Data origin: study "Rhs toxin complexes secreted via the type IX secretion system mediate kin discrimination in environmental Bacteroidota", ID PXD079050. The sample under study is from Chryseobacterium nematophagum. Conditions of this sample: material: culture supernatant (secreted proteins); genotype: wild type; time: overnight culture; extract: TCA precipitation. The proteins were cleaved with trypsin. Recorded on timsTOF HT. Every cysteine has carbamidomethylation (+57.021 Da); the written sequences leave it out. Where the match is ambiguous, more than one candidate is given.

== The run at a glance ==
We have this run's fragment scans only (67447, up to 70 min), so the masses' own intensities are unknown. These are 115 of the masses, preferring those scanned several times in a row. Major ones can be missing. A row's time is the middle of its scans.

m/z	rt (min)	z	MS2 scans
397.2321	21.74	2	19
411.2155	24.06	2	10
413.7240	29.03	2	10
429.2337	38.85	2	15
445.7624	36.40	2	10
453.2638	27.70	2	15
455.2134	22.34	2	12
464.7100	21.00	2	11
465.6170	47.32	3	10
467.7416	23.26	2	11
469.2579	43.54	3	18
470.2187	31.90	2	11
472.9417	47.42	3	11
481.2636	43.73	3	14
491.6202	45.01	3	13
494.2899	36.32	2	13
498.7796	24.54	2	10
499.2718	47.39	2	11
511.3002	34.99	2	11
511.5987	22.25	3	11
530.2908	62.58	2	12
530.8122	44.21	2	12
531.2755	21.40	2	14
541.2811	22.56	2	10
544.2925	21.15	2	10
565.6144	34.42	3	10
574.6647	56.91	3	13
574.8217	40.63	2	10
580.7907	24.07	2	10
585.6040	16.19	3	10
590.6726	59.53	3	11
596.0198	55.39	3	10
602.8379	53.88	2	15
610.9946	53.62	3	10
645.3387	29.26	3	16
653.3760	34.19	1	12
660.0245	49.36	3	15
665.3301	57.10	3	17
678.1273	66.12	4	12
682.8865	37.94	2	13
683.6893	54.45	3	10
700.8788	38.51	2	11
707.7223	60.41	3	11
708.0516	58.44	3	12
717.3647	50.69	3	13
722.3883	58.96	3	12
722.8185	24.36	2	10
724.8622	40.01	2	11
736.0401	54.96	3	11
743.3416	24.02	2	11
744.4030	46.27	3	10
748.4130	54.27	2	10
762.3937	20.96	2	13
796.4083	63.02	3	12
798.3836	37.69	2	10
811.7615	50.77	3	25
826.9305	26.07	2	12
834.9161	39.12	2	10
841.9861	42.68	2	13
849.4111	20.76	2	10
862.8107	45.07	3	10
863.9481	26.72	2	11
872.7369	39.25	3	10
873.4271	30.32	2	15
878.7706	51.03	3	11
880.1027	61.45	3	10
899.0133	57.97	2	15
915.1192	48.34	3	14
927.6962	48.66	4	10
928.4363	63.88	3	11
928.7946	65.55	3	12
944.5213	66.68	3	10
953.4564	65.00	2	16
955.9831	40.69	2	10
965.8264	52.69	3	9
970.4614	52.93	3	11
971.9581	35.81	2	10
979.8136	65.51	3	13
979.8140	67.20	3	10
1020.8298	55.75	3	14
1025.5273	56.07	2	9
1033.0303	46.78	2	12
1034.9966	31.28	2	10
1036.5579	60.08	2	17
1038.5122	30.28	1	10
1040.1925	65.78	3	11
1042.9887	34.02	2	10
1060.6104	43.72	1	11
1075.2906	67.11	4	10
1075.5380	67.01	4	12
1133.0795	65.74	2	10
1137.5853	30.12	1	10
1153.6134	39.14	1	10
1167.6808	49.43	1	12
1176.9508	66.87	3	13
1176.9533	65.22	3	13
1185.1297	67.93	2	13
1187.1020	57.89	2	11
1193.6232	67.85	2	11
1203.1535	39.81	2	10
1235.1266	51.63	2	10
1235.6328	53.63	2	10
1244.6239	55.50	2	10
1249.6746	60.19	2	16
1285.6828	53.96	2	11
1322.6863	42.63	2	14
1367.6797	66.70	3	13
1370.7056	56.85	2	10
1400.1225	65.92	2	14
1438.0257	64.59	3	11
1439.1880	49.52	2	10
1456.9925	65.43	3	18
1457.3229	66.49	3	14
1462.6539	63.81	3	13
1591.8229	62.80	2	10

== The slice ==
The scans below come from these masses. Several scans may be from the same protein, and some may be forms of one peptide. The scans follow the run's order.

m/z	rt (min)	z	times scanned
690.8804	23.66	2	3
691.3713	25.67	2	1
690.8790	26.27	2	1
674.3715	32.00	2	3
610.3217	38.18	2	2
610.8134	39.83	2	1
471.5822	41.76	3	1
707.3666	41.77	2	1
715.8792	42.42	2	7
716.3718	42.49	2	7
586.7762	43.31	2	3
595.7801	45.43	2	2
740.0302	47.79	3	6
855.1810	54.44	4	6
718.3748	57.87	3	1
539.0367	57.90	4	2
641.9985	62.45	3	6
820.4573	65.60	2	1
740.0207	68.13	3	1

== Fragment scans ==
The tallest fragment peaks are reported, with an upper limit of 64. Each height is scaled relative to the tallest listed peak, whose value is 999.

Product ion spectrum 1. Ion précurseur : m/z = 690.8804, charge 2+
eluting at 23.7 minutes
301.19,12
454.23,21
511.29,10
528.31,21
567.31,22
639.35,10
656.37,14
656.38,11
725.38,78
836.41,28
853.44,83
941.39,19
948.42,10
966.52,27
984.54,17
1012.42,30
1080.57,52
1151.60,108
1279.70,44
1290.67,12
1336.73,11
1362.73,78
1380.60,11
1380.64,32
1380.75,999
Proposed peptides:
1. TKANIQGTLGYSK (prob. 0.99)
Peak identities:
ion	m/z
y4	454.23
y5 +L	567.31
y7 +GT	725.38
y8 +Q	853.44
y9 +I	966.52
y10 +N	1080.57
y11 +A	1151.60
y12 +K	1279.70
b3 +TKA	301.19
b5 +NI	528.31
b6 +Q	656.37
b10	984.54
y8-NH3	836.41
b5-NH3	511.29
b6-NH3	639.35
prec	1380.75

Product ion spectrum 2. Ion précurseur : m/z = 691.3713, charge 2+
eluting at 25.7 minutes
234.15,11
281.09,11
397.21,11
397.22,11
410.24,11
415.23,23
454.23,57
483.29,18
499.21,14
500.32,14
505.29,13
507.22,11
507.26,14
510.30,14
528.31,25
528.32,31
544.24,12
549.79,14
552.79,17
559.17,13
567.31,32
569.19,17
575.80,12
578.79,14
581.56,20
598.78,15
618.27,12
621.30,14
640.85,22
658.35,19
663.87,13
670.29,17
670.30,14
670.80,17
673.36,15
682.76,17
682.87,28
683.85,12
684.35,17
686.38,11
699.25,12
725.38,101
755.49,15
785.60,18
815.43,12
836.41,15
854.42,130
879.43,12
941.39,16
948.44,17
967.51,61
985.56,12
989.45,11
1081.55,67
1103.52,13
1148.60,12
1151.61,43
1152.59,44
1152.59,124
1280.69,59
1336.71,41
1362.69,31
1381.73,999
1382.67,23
Relative to scan 1, this peptide measures about 0.98 Da heavier. The peaks in common include scan 1's b5, y4, y5 and y7. Shifted by that mass: that scan's y8 to 854.42, y9 to 967.51, y10 to 1081.55, y11 to 1152.59, y12 to 1280.69.
Proposed peptides:
1. TKANIQ[Deamidated]GTLGYSK (prob. 0.99)
Peak identities:
ion	m/z
y2 +SK	234.15
y3 +Y	397.21
y4 +G	454.23
y5 +L	567.31
y7 +GT	725.38
y8 +Q[Deamidated]	854.42
y9 +I	967.51
y10 +N	1081.55
y11 +A	1152.59
y12 +K	1280.69
y12++	640.85
b4	415.23
b5 +I	528.32
b8 +Q[Deamidated]GT	815.43
b11 +LGY	1148.60
y8-H2O	836.41
b4-H2O	397.22
b5-H2O	510.30
a5	500.32
prec	1381.73

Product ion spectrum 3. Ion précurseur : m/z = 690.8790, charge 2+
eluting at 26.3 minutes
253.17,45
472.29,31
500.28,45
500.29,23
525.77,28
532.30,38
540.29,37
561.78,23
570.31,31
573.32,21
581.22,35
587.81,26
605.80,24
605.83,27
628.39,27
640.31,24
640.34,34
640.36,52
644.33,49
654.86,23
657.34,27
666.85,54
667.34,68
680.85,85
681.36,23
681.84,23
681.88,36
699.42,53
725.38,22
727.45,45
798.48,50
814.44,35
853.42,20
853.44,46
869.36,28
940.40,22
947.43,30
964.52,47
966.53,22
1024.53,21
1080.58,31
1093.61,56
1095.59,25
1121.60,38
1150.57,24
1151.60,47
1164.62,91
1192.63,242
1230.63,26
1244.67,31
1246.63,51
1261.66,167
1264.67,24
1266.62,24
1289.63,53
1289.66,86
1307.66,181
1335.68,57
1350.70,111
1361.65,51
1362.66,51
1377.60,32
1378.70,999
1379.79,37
Same precursor as scan 1, but 3 min later. The peaks in common include scan 1's y7, y8, y9, y10 and y11.
Proposed peptides:
1. TKANIQGTLGYSK (prob. 0.90)
Peak identities:
ion	m/z
y7	725.38
y8 +Q	853.44
y9 +I	966.53
y10 +N	1080.58
y11 +A	1151.60
y12++ +K	640.36
b8	814.44
prec-H2O++	681.88

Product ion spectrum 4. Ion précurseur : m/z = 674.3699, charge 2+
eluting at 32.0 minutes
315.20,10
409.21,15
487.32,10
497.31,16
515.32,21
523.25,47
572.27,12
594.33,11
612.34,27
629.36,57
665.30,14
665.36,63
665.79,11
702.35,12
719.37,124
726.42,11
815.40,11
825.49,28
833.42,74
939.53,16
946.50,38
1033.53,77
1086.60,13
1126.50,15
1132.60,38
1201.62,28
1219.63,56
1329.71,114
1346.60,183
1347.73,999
Proposed peptides:
1. KSVSLNPVNFDK (prob. 0.99)
Peak identities:
ion	m/z
y3 +FDK	409.21
y4 +N	523.25
y6 +PV	719.37
y7 +N	833.42
y8 +L	946.50
y9 +S	1033.53
y10 +V	1132.60
y11 +S	1219.63
b3 +KSV	315.20
b5 +SL	515.32
b6 +N	629.36
b7 +P	726.42
b8 +V	825.49
b9 +N	939.53
b10 +F	1086.60
b11 +D	1201.62
y6-NH3	702.35
y7-H2O	815.40
b5-H2O	497.31
b6-NH3	612.34
a5	487.32
prec-H2O++	665.36
prec	1347.73

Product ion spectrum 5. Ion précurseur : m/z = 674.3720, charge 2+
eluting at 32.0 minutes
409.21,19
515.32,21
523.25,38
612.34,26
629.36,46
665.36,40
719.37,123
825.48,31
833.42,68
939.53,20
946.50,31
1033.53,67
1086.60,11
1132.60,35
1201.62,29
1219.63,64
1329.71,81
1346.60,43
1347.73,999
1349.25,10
The same precursor as scan 4 and at about the same time. Recurring here: that scan's y3, y4, y6, y7, y8, y9, y10 and y11.
Proposed peptides:
1. KSVSLNPVNFDK (prob. 0.99)
Peak identities:
ion	m/z
y3 +FDK	409.21
y4 +N	523.25
y6 +PV	719.37
y7 +N	833.42
y8 +L	946.50
y9 +S	1033.53
y10 +V	1132.60
y11 +S	1219.63
b5	515.32
b6 +N	629.36
b8 +PV	825.48
b9 +N	939.53
b10 +F	1086.60
b11 +D	1201.62
b6-NH3	612.34
prec-H2O++	665.36
prec	1347.73

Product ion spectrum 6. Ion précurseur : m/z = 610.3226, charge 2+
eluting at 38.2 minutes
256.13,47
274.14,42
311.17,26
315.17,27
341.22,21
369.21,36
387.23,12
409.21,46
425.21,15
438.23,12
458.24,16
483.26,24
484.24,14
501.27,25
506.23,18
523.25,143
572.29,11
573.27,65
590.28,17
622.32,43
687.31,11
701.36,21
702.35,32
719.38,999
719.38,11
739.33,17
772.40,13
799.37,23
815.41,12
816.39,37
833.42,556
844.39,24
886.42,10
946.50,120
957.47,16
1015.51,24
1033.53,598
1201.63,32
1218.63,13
Against scan 4, this peptide measures about 128.09 Da lighter. The peaks in common include scan 4's y3, y4, y6, y7, y8 and y9. Shifted by that mass: scan 4's b5 to 387.23 (b4 here), b6 to 501.27 (b5 here).
Proposed peptides:
1. SVSLNPVNFDK (prob. 0.99)
Peak identities:
ion	m/z
y3 +FDK	409.21
y4 +N	523.25
y5 +V	622.32
y6 +P	719.38
y7 +N	833.42
y8 +L	946.50
y9 +S	1033.53
b3 +SVS	274.14
b4 +L	387.23
b5 +N	501.27
y4-NH3	506.23
y6-H2O	701.36
y6-NH3	702.35
y7-H2O	815.41
y7-NH3	816.39
b3-H2O	256.13
b4-H2O	369.21
b5-H2O	483.26
b5-NH3	484.24
internal NPV	311.17
internal SLN	315.17
internal NPVN	425.21
internal PVNF	458.24
internal PVNFD	573.27

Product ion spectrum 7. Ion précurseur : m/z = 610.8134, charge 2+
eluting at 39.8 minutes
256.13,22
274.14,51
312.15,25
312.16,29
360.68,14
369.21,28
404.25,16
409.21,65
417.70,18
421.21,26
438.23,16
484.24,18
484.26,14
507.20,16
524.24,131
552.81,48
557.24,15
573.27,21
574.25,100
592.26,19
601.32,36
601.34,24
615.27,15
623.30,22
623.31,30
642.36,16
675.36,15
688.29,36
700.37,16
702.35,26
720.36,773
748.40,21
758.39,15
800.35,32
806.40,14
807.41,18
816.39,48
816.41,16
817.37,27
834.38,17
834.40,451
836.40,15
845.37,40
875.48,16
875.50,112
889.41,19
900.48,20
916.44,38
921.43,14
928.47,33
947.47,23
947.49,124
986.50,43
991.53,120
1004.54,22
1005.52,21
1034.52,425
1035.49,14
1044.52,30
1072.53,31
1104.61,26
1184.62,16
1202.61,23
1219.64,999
Compared with scan 6, this peptide measures about 0.98 Da heavier. The peaks in common include that scan's b3 and y3. Shifted by that mass: that scan's y4 to 524.24, y5 to 623.31, y6 to 720.36, y7 to 834.40, y8 to 947.49.
Proposed peptides:
1. SVSLNPVN[Deamidated]FDK (prob. 0.99)
Peak identities:
ion	m/z
y3 +FDK	409.21
y4 +N[Deamidated]	524.24
y5 +V	623.31
y5++	312.16
y6 +P	720.36
y6++	360.68
y7 +N	834.40
y7++	417.70
y8 +L	947.49
y9 +S	1034.52
b3 +SVS	274.14
y4-NH3	507.20
y6-H2O	702.35
y7-H2O	816.39
y7-NH3	817.37
b3-H2O	256.13
b4-H2O	369.21
b5-NH3	484.24
internal PVN[Deamidated]FD	574.25

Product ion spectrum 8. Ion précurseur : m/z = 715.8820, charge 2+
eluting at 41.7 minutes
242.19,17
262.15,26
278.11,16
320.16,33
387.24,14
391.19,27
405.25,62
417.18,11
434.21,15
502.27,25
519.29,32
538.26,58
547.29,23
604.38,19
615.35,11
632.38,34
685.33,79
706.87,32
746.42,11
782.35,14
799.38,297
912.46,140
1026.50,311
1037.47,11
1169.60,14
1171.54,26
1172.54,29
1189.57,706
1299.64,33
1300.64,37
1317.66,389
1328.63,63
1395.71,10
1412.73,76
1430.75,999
Proposed peptides:
1. IKYNINFFESR (prob. 0.99)
Peak identities:
ion	m/z
y2 +SR	262.15
y3 +E	391.19
y4 +F	538.26
y5 +F	685.33
y6 +N	799.38
y7 +I	912.46
y8 +N	1026.50
y9 +Y	1189.57
y10 +K	1317.66
b2 +IK	242.19
b3 +Y	405.25
b4 +N	519.29
b5 +I	632.38
b6 +N	746.42
b9 +FFE	1169.60
y6-NH3	782.35
y9-NH3	1172.54
y10-NH3	1300.64
b3-H2O	387.24
b4-NH3	502.27
b5-NH3	615.35
a5	604.38
prec-H2O++	706.87
prec	1430.75
internal YN	278.11

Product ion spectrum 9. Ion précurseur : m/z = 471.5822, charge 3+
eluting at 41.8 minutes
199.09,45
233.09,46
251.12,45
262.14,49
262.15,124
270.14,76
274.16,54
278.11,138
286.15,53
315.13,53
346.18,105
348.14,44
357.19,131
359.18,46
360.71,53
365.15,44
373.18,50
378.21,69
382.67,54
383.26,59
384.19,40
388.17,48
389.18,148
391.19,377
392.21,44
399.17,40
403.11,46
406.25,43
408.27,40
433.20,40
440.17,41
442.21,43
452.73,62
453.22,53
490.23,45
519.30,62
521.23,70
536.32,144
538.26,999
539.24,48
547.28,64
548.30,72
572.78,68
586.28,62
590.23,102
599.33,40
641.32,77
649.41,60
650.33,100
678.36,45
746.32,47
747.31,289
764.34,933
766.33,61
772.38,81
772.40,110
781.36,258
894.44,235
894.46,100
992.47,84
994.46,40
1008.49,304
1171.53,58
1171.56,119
Proposed peptides: no confident match

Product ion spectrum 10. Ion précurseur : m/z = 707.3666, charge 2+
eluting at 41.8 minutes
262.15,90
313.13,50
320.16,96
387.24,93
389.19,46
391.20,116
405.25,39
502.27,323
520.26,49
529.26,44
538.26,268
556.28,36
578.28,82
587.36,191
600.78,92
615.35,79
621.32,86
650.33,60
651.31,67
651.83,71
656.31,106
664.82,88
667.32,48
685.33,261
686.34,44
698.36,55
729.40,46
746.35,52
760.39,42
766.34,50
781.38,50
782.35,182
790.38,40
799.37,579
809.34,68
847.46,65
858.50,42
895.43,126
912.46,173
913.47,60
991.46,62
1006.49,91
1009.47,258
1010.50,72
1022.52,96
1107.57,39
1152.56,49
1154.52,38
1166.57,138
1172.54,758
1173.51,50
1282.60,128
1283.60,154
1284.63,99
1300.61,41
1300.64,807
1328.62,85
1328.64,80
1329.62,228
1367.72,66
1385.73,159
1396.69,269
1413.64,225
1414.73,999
Compared with scan 8, this peptide measures about 17.03 Da lighter. Shared peaks include scan 8's b3, y2, y3, y4, y5, y6 and y7. Shifted by that mass: scan 8's b4 to 502.27, b5 to 615.35, b6 to 729.40, b9 to 1152.56, y8 to 1009.47.
Proposed peptides:
1. IKYN[Ammonia-loss]INFFESR (prob. 0.75)
2. something else (prob. 0.25)
Peak identities:
ion	m/z
y2 +SR	262.15
y3 +E	391.20
y4 +F	538.26
y5 +F	685.33
y6 +N	799.37
y7 +I	912.46
y8 +N[Ammonia-loss]	1009.47
y9 +Y	1172.54
y10 +K	1300.64
b3 +IKY	405.25
b4 +N[Ammonia-loss]	502.27
b5 +I	615.35
b6 +N	729.40
b9 +FFE	1152.56
y4-H2O	520.26
y5-H2O	667.32
y6-H2O	781.38
y6-NH3	782.35
y7-NH3	895.43
y8-H2O	991.46
y9-H2O	1154.52
y10-H2O	1282.60
y10-NH3	1283.60
b3-H2O	387.24
b8-NH3	1006.49
a5	587.36
prec-H2O++	698.36

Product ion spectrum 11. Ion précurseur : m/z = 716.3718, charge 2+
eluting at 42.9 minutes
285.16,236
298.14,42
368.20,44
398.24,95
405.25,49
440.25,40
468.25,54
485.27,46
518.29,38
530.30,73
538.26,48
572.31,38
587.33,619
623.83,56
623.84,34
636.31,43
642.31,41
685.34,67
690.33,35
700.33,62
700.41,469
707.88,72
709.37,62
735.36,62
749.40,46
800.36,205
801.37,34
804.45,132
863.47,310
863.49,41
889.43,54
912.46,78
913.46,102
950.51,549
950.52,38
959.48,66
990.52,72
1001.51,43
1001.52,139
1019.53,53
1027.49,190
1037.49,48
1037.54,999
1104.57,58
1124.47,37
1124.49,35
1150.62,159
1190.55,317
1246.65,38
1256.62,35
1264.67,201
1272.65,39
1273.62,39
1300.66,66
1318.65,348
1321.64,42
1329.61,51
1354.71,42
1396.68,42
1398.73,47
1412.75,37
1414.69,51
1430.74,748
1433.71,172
Compared with scan 8, the neutral mass is about 0.98 Da heavier. The peaks in common include scan 8's b3, y4 and y5. Moved by the same mass: that scan's y6 to 800.36, y7 to 913.46, y8 to 1027.49, y9 to 1190.55, y10 to 1318.65.
Proposed peptides:
1. IKYNIN[Deamidated]FFESR (prob. 0.95)
Peak identities:
ion	m/z
y4	538.26
y5 +F	685.34
y6 +N[Deamidated]	800.36
y7 +I	913.46
y8 +N	1027.49
y9 +Y	1190.55
y10 +K	1318.65
b3 +IKY	405.25

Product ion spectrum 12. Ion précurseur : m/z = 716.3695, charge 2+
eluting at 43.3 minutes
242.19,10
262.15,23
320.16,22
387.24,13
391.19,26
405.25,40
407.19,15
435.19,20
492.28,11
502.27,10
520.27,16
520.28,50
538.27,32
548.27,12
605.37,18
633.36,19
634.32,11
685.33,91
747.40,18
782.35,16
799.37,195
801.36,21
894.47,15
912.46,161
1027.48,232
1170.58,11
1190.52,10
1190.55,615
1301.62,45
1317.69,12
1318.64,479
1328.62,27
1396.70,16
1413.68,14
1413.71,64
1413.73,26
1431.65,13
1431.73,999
The same precursor as scan 11 and at about the same time. A modification may sit on another residue here, which would move the fragments between the two sites. Shared peaks include that scan's b3, y4, y5, y8, y9 and y10.
Proposed peptides:
1. IKYN[Deamidated]INFFESR (prob. 0.99)
Peak identities:
ion	m/z
y2 +SR	262.15
y3 +E	391.19
y4 +F	538.27
y5 +F	685.33
y6 +N	799.37
y7 +I	912.46
y8 +N[Deamidated]	1027.48
y9 +Y	1190.55
y10 +K	1318.64
b2 +IK	242.19
b3 +Y	405.25
b4 +N[Deamidated]	520.28
b5 +I	633.36
b6 +N	747.40
b7 +F	894.47
b9 +FE	1170.58
y6-NH3	782.35
y10-NH3	1301.62
b3-H2O	387.24
b4-H2O	502.27
a4	492.28
a5	605.37
prec	1431.73
internal KYN[Deamidated]	407.19

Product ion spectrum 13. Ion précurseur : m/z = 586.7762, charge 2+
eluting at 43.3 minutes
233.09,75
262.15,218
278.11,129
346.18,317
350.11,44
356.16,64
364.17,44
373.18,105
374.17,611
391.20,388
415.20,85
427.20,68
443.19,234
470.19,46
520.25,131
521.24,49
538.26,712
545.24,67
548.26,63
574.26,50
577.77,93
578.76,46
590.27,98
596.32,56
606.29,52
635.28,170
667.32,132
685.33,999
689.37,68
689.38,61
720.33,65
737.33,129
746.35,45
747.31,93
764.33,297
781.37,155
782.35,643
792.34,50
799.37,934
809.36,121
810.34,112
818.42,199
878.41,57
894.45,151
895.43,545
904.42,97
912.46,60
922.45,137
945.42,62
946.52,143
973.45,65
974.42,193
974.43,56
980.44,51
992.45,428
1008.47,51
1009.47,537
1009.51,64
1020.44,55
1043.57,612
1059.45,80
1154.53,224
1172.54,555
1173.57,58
Relative to scan 8, the neutral mass is about 258.21 Da lighter. The peaks in common include that scan's y2, y4 and y5.
Proposed peptides:
1. YNIN[Ammonia-loss]FFESR (prob. 0.55)
2. something else (prob. 0.45)
Peak identities:
ion	m/z
y2 +SR	262.15
y4 +FE	538.26
y5 +F	685.33
y7 +IN[Ammonia-loss]	895.43
y8 +N	1009.47
b2 +YN	278.11
b3 +I	391.20
b5 +N[Ammonia-loss]F	635.28
b6 +F	782.35
y4-H2O	520.25
y4-NH3	521.24
y5-H2O	667.32
y7-NH3	878.41
y8-NH3	992.45
b3-H2O	373.18
b3-NH3	374.17
b6-H2O	764.33
prec-H2O++	577.77
prec	1172.54

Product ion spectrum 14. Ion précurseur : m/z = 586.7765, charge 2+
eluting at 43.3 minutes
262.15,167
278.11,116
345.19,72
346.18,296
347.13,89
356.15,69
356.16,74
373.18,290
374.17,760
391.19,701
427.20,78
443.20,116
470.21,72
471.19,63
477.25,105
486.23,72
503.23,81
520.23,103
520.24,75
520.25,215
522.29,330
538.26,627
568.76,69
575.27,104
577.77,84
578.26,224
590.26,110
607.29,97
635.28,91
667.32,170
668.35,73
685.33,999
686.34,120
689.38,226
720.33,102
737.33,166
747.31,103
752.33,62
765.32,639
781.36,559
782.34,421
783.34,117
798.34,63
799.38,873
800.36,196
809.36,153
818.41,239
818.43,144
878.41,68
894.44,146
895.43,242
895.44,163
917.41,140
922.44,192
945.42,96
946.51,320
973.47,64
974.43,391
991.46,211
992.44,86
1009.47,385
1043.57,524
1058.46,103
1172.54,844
Against scan 8, the neutral mass is about 258.21 Da lighter. Recurring here: scan 8's y2, y4 and y5.
Proposed peptides:
1. YNIN[Ammonia-loss]FFESR (prob. 0.70)
2. something else (prob. 0.30)
Peak identities:
ion	m/z
y2 +SR	262.15
y4 +FE	538.26
y5 +F	685.33
y7 +IN[Ammonia-loss]	895.43
y8 +N	1009.47
b2 +YN	278.11
b3 +I	391.19
b5 +N[Ammonia-loss]F	635.28
b6 +F	782.34
y4-H2O	520.25
y5-H2O	667.32
y7-NH3	878.41
y8-H2O	991.46
b3-H2O	373.18
b3-NH3	374.17
b4-H2O	470.21
b4-NH3	471.19
b6-NH3	765.32
a5	607.29
prec-H2O++	577.77
prec-NH3++	578.26
prec	1172.54

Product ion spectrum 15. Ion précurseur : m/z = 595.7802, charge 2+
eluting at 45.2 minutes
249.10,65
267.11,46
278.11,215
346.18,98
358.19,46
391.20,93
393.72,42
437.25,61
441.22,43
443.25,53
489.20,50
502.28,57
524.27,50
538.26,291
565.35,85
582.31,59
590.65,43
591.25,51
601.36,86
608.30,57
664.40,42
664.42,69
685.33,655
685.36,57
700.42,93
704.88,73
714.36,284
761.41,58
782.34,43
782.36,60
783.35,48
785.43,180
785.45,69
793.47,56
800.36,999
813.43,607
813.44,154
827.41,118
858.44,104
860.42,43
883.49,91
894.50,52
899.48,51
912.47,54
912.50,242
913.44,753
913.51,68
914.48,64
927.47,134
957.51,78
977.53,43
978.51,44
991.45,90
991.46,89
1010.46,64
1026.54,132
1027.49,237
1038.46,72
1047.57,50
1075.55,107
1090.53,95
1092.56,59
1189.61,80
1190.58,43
Compared with scan 12, this peptide measures about 241.18 Da lighter. Recurring here: scan 12's y4, y5 and y8.
Proposed peptides:
1. YNIN[Deamidated]FFESR (prob. 0.99)
Peak identities:
ion	m/z
y4	538.26
y5 +F	685.33
y7 +IN[Deamidated]	913.44
y8 +N	1027.49
b2 +YN	278.11
b3 +I	391.20
b6 +N[Deamidated]FF	800.36
y8-NH3	1010.46
b4-NH3	489.20

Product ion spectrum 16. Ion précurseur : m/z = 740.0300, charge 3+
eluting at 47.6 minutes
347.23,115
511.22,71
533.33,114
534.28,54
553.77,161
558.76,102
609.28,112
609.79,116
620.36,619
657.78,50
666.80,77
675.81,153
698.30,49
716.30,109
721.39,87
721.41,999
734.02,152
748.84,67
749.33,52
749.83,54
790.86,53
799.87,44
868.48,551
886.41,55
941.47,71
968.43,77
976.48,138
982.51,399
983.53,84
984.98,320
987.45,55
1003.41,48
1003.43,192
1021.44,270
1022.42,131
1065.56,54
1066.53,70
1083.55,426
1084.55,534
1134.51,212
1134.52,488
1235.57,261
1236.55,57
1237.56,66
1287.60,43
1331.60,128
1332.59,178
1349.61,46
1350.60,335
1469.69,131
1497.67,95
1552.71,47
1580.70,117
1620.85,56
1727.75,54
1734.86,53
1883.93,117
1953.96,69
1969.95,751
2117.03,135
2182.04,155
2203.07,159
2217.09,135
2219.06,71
Proposed peptides:
1. TFSFDHQTGITNFTSSVSLK at M+1 (prob. 0.65)
2. TFSFDHQTGITN[Deamidated]FTSSVSLK (prob. 0.20)
3. something else (prob. 0.15)
The extra dalton could be deamidation or an isotope peak.
Peak identities (top candidate):
ion	m/z
y3 +SLK	347.23
y5 +SV	533.33
y6 +S	620.36
y7 +T	721.41
y8 +F	868.48
y9 +N	982.51
y16	1734.86
y17++ +F	941.47
y18++ +S	984.98
b9	1021.44
b9++	511.22
b10 +I	1134.52
b11 +T	1235.57
b12 +N	1349.61
b13++ +F	748.84
b16++ +TSS	886.41
y10-H2O	1065.56
y10-NH3	1066.53
y18-NH3++	976.48
b9-H2O	1003.43
b10-H2O++	558.76
b11-H2O++	609.28
b12-H2O	1331.60
b12-NH3	1332.59
b12-NH3++	666.80
b14-NH3	1580.70
b14-NH3++	790.86
prec-NH3+++	734.02
prec	2217.09
b11-H2O++ iso1	609.79

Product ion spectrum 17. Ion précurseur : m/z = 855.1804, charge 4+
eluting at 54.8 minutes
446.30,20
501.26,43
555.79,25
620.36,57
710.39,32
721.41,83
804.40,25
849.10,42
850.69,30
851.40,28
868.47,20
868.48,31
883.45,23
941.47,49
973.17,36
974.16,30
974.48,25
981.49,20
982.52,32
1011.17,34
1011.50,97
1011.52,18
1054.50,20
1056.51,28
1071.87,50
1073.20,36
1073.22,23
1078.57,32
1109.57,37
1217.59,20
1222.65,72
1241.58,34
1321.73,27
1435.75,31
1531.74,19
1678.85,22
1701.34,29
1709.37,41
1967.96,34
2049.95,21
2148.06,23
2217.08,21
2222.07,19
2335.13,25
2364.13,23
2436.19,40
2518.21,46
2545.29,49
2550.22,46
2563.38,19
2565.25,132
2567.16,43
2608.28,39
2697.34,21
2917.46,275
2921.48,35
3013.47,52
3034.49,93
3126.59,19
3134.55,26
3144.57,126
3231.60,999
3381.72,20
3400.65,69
Relative to scan 6, the neutral mass is about 2198.06 Da heavier. The peaks in common include scan 6's b5. Moved by the same mass: scan 6's y6 to 2917.46 (y26 here), y8 to 3144.57 (y28 here), y9 to 3231.60 (y29 here).
Proposed peptides:
1. SVSLNPVNFDKTFSFDHQTGITNFTSSVSLK (prob. 0.90)
Peak identities:
ion	m/z
y4	446.30
y6 +SS	620.36
y7 +T	721.41
y8 +F	868.47
y9 +N	982.52
y17++	941.47
y20 +TFS	2217.08
y26	2917.46
y26+++	973.17
y27+++ +N	1011.17
y28 +L	3144.57
y29 +S	3231.60
b5	501.26
b20	2222.07
b21 +I	2335.13
b22 +T	2436.19
b23 +N	2550.22
b24 +F	2697.34
y27-H2O	3013.47
y28-H2O	3126.59
b10-NH3	1056.51
prec-H2O++++	850.69
y27+++ iso1	1011.50
Apparently also in the isolation window: IQIDNHQFILVDANGSSPFATFK (3+), giving y6 710.39, b9 1109.57, b10 1222.65, y12 1241.58, b11 1321.73, b15 1678.85

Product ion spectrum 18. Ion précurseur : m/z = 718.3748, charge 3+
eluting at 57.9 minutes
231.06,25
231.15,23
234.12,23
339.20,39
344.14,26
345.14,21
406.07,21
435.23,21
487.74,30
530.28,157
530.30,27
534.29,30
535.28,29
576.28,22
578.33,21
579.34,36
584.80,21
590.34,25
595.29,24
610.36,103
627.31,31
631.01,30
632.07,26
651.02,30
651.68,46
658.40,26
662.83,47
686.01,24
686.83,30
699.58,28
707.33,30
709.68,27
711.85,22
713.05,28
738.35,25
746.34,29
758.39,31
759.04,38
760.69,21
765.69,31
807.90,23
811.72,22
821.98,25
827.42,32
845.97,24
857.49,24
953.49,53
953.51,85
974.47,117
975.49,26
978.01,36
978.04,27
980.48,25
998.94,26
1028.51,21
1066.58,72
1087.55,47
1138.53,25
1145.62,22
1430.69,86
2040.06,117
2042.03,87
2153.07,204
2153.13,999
Proposed peptides:
1. LSDFHINFILDDISFKTK (prob. 0.90)
Peak identities:
ion	m/z
y5	610.36
y8 +DDI	953.49
y9 +L	1066.58
y10++ +I	590.34
y14++	845.97
y16+++ +DF	651.68
y17 +S	2040.06
b7	827.42
b8 +F	974.47
b8++	487.74
b9 +I	1087.55
b12 +LDD	1430.69
b9-H2O++	535.28
b12-NH3++	707.33
prec	2153.13
internal LDD	344.14

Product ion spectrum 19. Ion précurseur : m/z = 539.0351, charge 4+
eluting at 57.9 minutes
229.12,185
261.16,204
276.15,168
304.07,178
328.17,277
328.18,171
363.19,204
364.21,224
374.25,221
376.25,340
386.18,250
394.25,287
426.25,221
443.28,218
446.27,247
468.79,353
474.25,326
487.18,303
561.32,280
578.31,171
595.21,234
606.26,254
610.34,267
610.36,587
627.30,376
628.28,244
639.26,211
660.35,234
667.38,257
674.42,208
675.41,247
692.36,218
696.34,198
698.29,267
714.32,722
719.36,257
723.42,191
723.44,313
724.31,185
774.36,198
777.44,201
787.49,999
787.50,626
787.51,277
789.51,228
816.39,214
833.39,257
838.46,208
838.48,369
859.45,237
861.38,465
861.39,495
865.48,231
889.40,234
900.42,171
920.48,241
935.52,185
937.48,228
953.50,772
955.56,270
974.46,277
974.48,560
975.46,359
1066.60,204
Same neutral mass as scan 18, at another charge and at about the same time. The peaks in common include scan 18's b8, y5, y8 and y9.
Proposed peptides:
1. LSDFHINFILDDISFKTK (prob. 0.90)
Peak identities:
ion	m/z
y3 +KTK	376.25
y5 +SF	610.36
y6 +I	723.44
y7 +D	838.46
y8 +D	953.50
y9 +L	1066.60
y13++	777.44
b8	974.48

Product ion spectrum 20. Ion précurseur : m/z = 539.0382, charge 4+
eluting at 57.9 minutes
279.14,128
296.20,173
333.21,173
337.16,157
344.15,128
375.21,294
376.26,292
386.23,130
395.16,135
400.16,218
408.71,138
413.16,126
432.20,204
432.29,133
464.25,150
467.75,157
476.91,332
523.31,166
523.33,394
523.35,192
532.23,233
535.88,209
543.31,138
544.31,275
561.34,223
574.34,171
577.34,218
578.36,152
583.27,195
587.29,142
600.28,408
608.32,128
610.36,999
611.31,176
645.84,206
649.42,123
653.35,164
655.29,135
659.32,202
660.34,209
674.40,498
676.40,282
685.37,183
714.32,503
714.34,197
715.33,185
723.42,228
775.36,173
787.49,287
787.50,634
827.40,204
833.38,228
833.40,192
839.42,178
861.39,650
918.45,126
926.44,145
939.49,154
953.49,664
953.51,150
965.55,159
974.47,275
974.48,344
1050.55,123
The same precursor as scan 19 and at about the same time. Recurring here: that scan's b8, y5 and y8.
Proposed peptides:
1. LSDFHINFILDDISFKTK (prob. 0.90)
Peak identities:
ion	m/z
y3 +KTK	376.26
y4 +F	523.33
y5 +S	610.36
y8 +DDI	953.49
b5	600.28
b7 +IN	827.40
b8 +F	974.48
internal INF	375.21
internal DFH	400.16

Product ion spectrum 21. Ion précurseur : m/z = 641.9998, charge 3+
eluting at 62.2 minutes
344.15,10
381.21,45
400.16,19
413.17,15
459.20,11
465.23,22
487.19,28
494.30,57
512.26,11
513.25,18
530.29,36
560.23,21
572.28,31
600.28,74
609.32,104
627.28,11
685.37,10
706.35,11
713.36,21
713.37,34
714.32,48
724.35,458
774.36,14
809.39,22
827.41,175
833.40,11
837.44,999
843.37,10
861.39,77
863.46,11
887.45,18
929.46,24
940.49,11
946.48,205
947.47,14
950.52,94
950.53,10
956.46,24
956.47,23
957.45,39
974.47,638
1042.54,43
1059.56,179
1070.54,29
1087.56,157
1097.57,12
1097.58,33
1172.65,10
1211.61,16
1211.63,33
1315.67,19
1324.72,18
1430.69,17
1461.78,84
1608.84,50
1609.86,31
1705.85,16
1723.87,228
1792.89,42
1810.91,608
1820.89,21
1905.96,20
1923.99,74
Relative to scan 18, the neutral mass is about 229.12 Da lighter. The peaks in common include that scan's b7, b8, b9 and b12. Shifted by that mass: that scan's y8 to 724.35 (y6 here), y17 to 1810.91 (y15 here).
Proposed peptides:
1. LSDFHINFILDDISFK (prob. 0.99)
Peak identities:
ion	m/z
y3 +SFK	381.21
y4 +I	494.30
y5 +D	609.32
y6 +D	724.35
y7 +L	837.44
y8 +I	950.52
y9 +F	1097.58
y10 +N	1211.63
y11 +I	1324.72
y12 +H	1461.78
y13 +F	1608.84
y14 +D	1723.87
y15 +S	1810.91
b5	600.28
b6 +I	713.36
b7 +N	827.41
b8 +F	974.47
b9 +I	1087.56
b11 +LD	1315.67
b12 +D	1430.69
y6-H2O	706.35
y14-H2O	1705.85
y15-H2O	1792.89
b7-H2O	809.39
b8-H2O	956.46
b8-NH3	957.45
b9-NH3	1070.54
a5	572.28
a6	685.37
a8	946.48
a9	1059.56
prec	1923.99
internal LDD	344.15
internal DFH	400.16
internal SDFH	487.19
internal FHIN	512.26

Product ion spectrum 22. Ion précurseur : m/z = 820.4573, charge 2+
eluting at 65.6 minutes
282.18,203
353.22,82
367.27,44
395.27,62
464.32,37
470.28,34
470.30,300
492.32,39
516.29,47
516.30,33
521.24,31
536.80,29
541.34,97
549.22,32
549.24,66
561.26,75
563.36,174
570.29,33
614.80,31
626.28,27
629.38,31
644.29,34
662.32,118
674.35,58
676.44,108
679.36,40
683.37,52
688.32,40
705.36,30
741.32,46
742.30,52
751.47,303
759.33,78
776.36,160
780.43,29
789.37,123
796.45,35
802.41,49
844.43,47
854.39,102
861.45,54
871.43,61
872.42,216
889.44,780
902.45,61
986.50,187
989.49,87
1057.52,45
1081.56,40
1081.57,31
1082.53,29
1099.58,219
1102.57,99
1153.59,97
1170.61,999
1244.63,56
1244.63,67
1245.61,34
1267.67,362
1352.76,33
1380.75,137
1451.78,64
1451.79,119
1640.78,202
Proposed peptides:
1. SPSNYLNIPIAPIAIG (prob. 0.99)
Peak identities:
ion	m/z
y5	470.30
y6 +A	541.34
y8 +PI	751.47
b5	549.22
b6 +L	662.32
b7 +N	776.36
b8 +I	889.44
b9 +P	986.50
b10 +I	1099.58
b11 +A	1170.61
b12 +P	1267.67
b13 +I	1380.75
b14 +A	1451.79
b7-NH3	759.33
b8-H2O	871.43
b8-NH3	872.42
b10-H2O	1081.57
b11-NH3	1153.59
a5	521.24
a8	861.45
a13	1352.76
internal PIA	282.18
internal IPIA	395.27
internal PIAPI	492.32
internal PIAPIA	563.36

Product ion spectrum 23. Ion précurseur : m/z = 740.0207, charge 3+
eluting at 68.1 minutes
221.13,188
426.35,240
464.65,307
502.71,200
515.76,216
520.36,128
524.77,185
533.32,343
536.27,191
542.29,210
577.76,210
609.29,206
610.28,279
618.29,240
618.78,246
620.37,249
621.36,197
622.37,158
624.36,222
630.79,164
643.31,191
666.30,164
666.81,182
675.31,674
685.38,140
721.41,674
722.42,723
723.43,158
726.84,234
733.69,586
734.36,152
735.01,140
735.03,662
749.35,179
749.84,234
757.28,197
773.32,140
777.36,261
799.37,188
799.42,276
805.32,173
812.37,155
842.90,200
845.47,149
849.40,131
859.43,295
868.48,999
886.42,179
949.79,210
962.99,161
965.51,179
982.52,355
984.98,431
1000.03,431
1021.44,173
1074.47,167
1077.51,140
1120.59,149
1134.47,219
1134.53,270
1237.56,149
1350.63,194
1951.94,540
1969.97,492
Proposed peptides:
1. TFSFDHQTGITNFTSSVSLK at M+1 (prob. 0.85)
2. something else (prob. 0.15)
Peak identities:
ion	m/z
y5	533.32
y6 +S	620.37
y7 +T	721.41
y8 +F	868.48
y9 +N	982.52
y10++ +T	542.29
y18++	984.98
b9	1021.44
b10 +I	1134.53
b11++ +T	618.29
b12++ +N	675.31
b14++ +FT	799.37
b15++ +S	842.90
b16++ +S	886.42
y9-NH3	965.51
y16-NH3++	859.43
y18-NH3	1951.94
b9-NH3++	502.71
b11-H2O++	609.29
b12-H2O++	666.30
b12-NH3++	666.81
prec-H2O+++	733.69
b11++ iso1	618.78
y7 iso1	722.42

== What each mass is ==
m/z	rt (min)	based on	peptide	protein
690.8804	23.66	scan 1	TKANIQGTLGYSK	DUF4403 family protein (A0A3M7LI18)
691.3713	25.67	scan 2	TKANIQ[Deamidated]GTLGYSK	DUF4403 family protein (A0A3M7LI18)
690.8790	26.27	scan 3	TKANIQGTLGYSK	DUF4403 family protein (A0A3M7LI18)
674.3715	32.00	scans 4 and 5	KSVSLNPVNFDK	DUF4403 family protein (A0A3M7LI18)
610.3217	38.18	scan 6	SVSLNPVNFDK	DUF4403 family protein (A0A3M7LI18)
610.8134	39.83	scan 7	SVSLNPVN[Deamidated]FDK	DUF4403 family protein (A0A3M7LI18)
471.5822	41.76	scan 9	unassigned	-
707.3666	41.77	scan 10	IKYN[Ammonia-loss]INFFESR (uncertain)	DUF4403 family protein (A0A3M7LI18), if the peptide is right
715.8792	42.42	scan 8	IKYNINFFESR	DUF4403 family protein (A0A3M7LI18)
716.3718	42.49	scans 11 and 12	IKYN[Deamidated]INFFESR	DUF4403 family protein (A0A3M7LI18)
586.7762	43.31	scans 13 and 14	YNIN[Ammonia-loss]FFESR (uncertain)	DUF4403 family protein (A0A3M7LI18), if the peptide is right
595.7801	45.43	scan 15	YNIN[Deamidated]FFESR	DUF4403 family protein (A0A3M7LI18)
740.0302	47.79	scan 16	TFSFDHQTGITNFTSSVSLK at M+1 (uncertain)	DUF4403 family protein (A0A3M7LI18)
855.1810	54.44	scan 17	SVSLNPVNFDKTFSFDHQTGITNFTSSVSLK	DUF4403 family protein (A0A3M7LI18)
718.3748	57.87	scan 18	LSDFHINFILDDISFKTK	DUF4403 family protein (A0A3M7LI18)
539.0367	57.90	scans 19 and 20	LSDFHINFILDDISFKTK	DUF4403 family protein (A0A3M7LI18)
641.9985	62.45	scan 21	LSDFHINFILDDISFK	DUF4403 family protein (A0A3M7LI18)
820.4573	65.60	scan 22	SPSNYLNIPIAPIAIG	DUF4403 family protein (A0A3M7LI18)
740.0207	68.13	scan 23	TFSFDHQTGITNFTSSVSLK at M+1	DUF4403 family protein (A0A3M7LI18)

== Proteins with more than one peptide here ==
- Scans 1, 2, 3, 4, 5, 6, 7, 8, 11, 12, 15, 16, 17, 18, 19, 20, 21, 22 and 23: 10 peptides of DUF4403 family protein (D1632_02545, A0A3M7LI18). These scans cover residues 197-228 and 235-290 of its 443 residues. Scans 10, 13 and 14 may belong here too.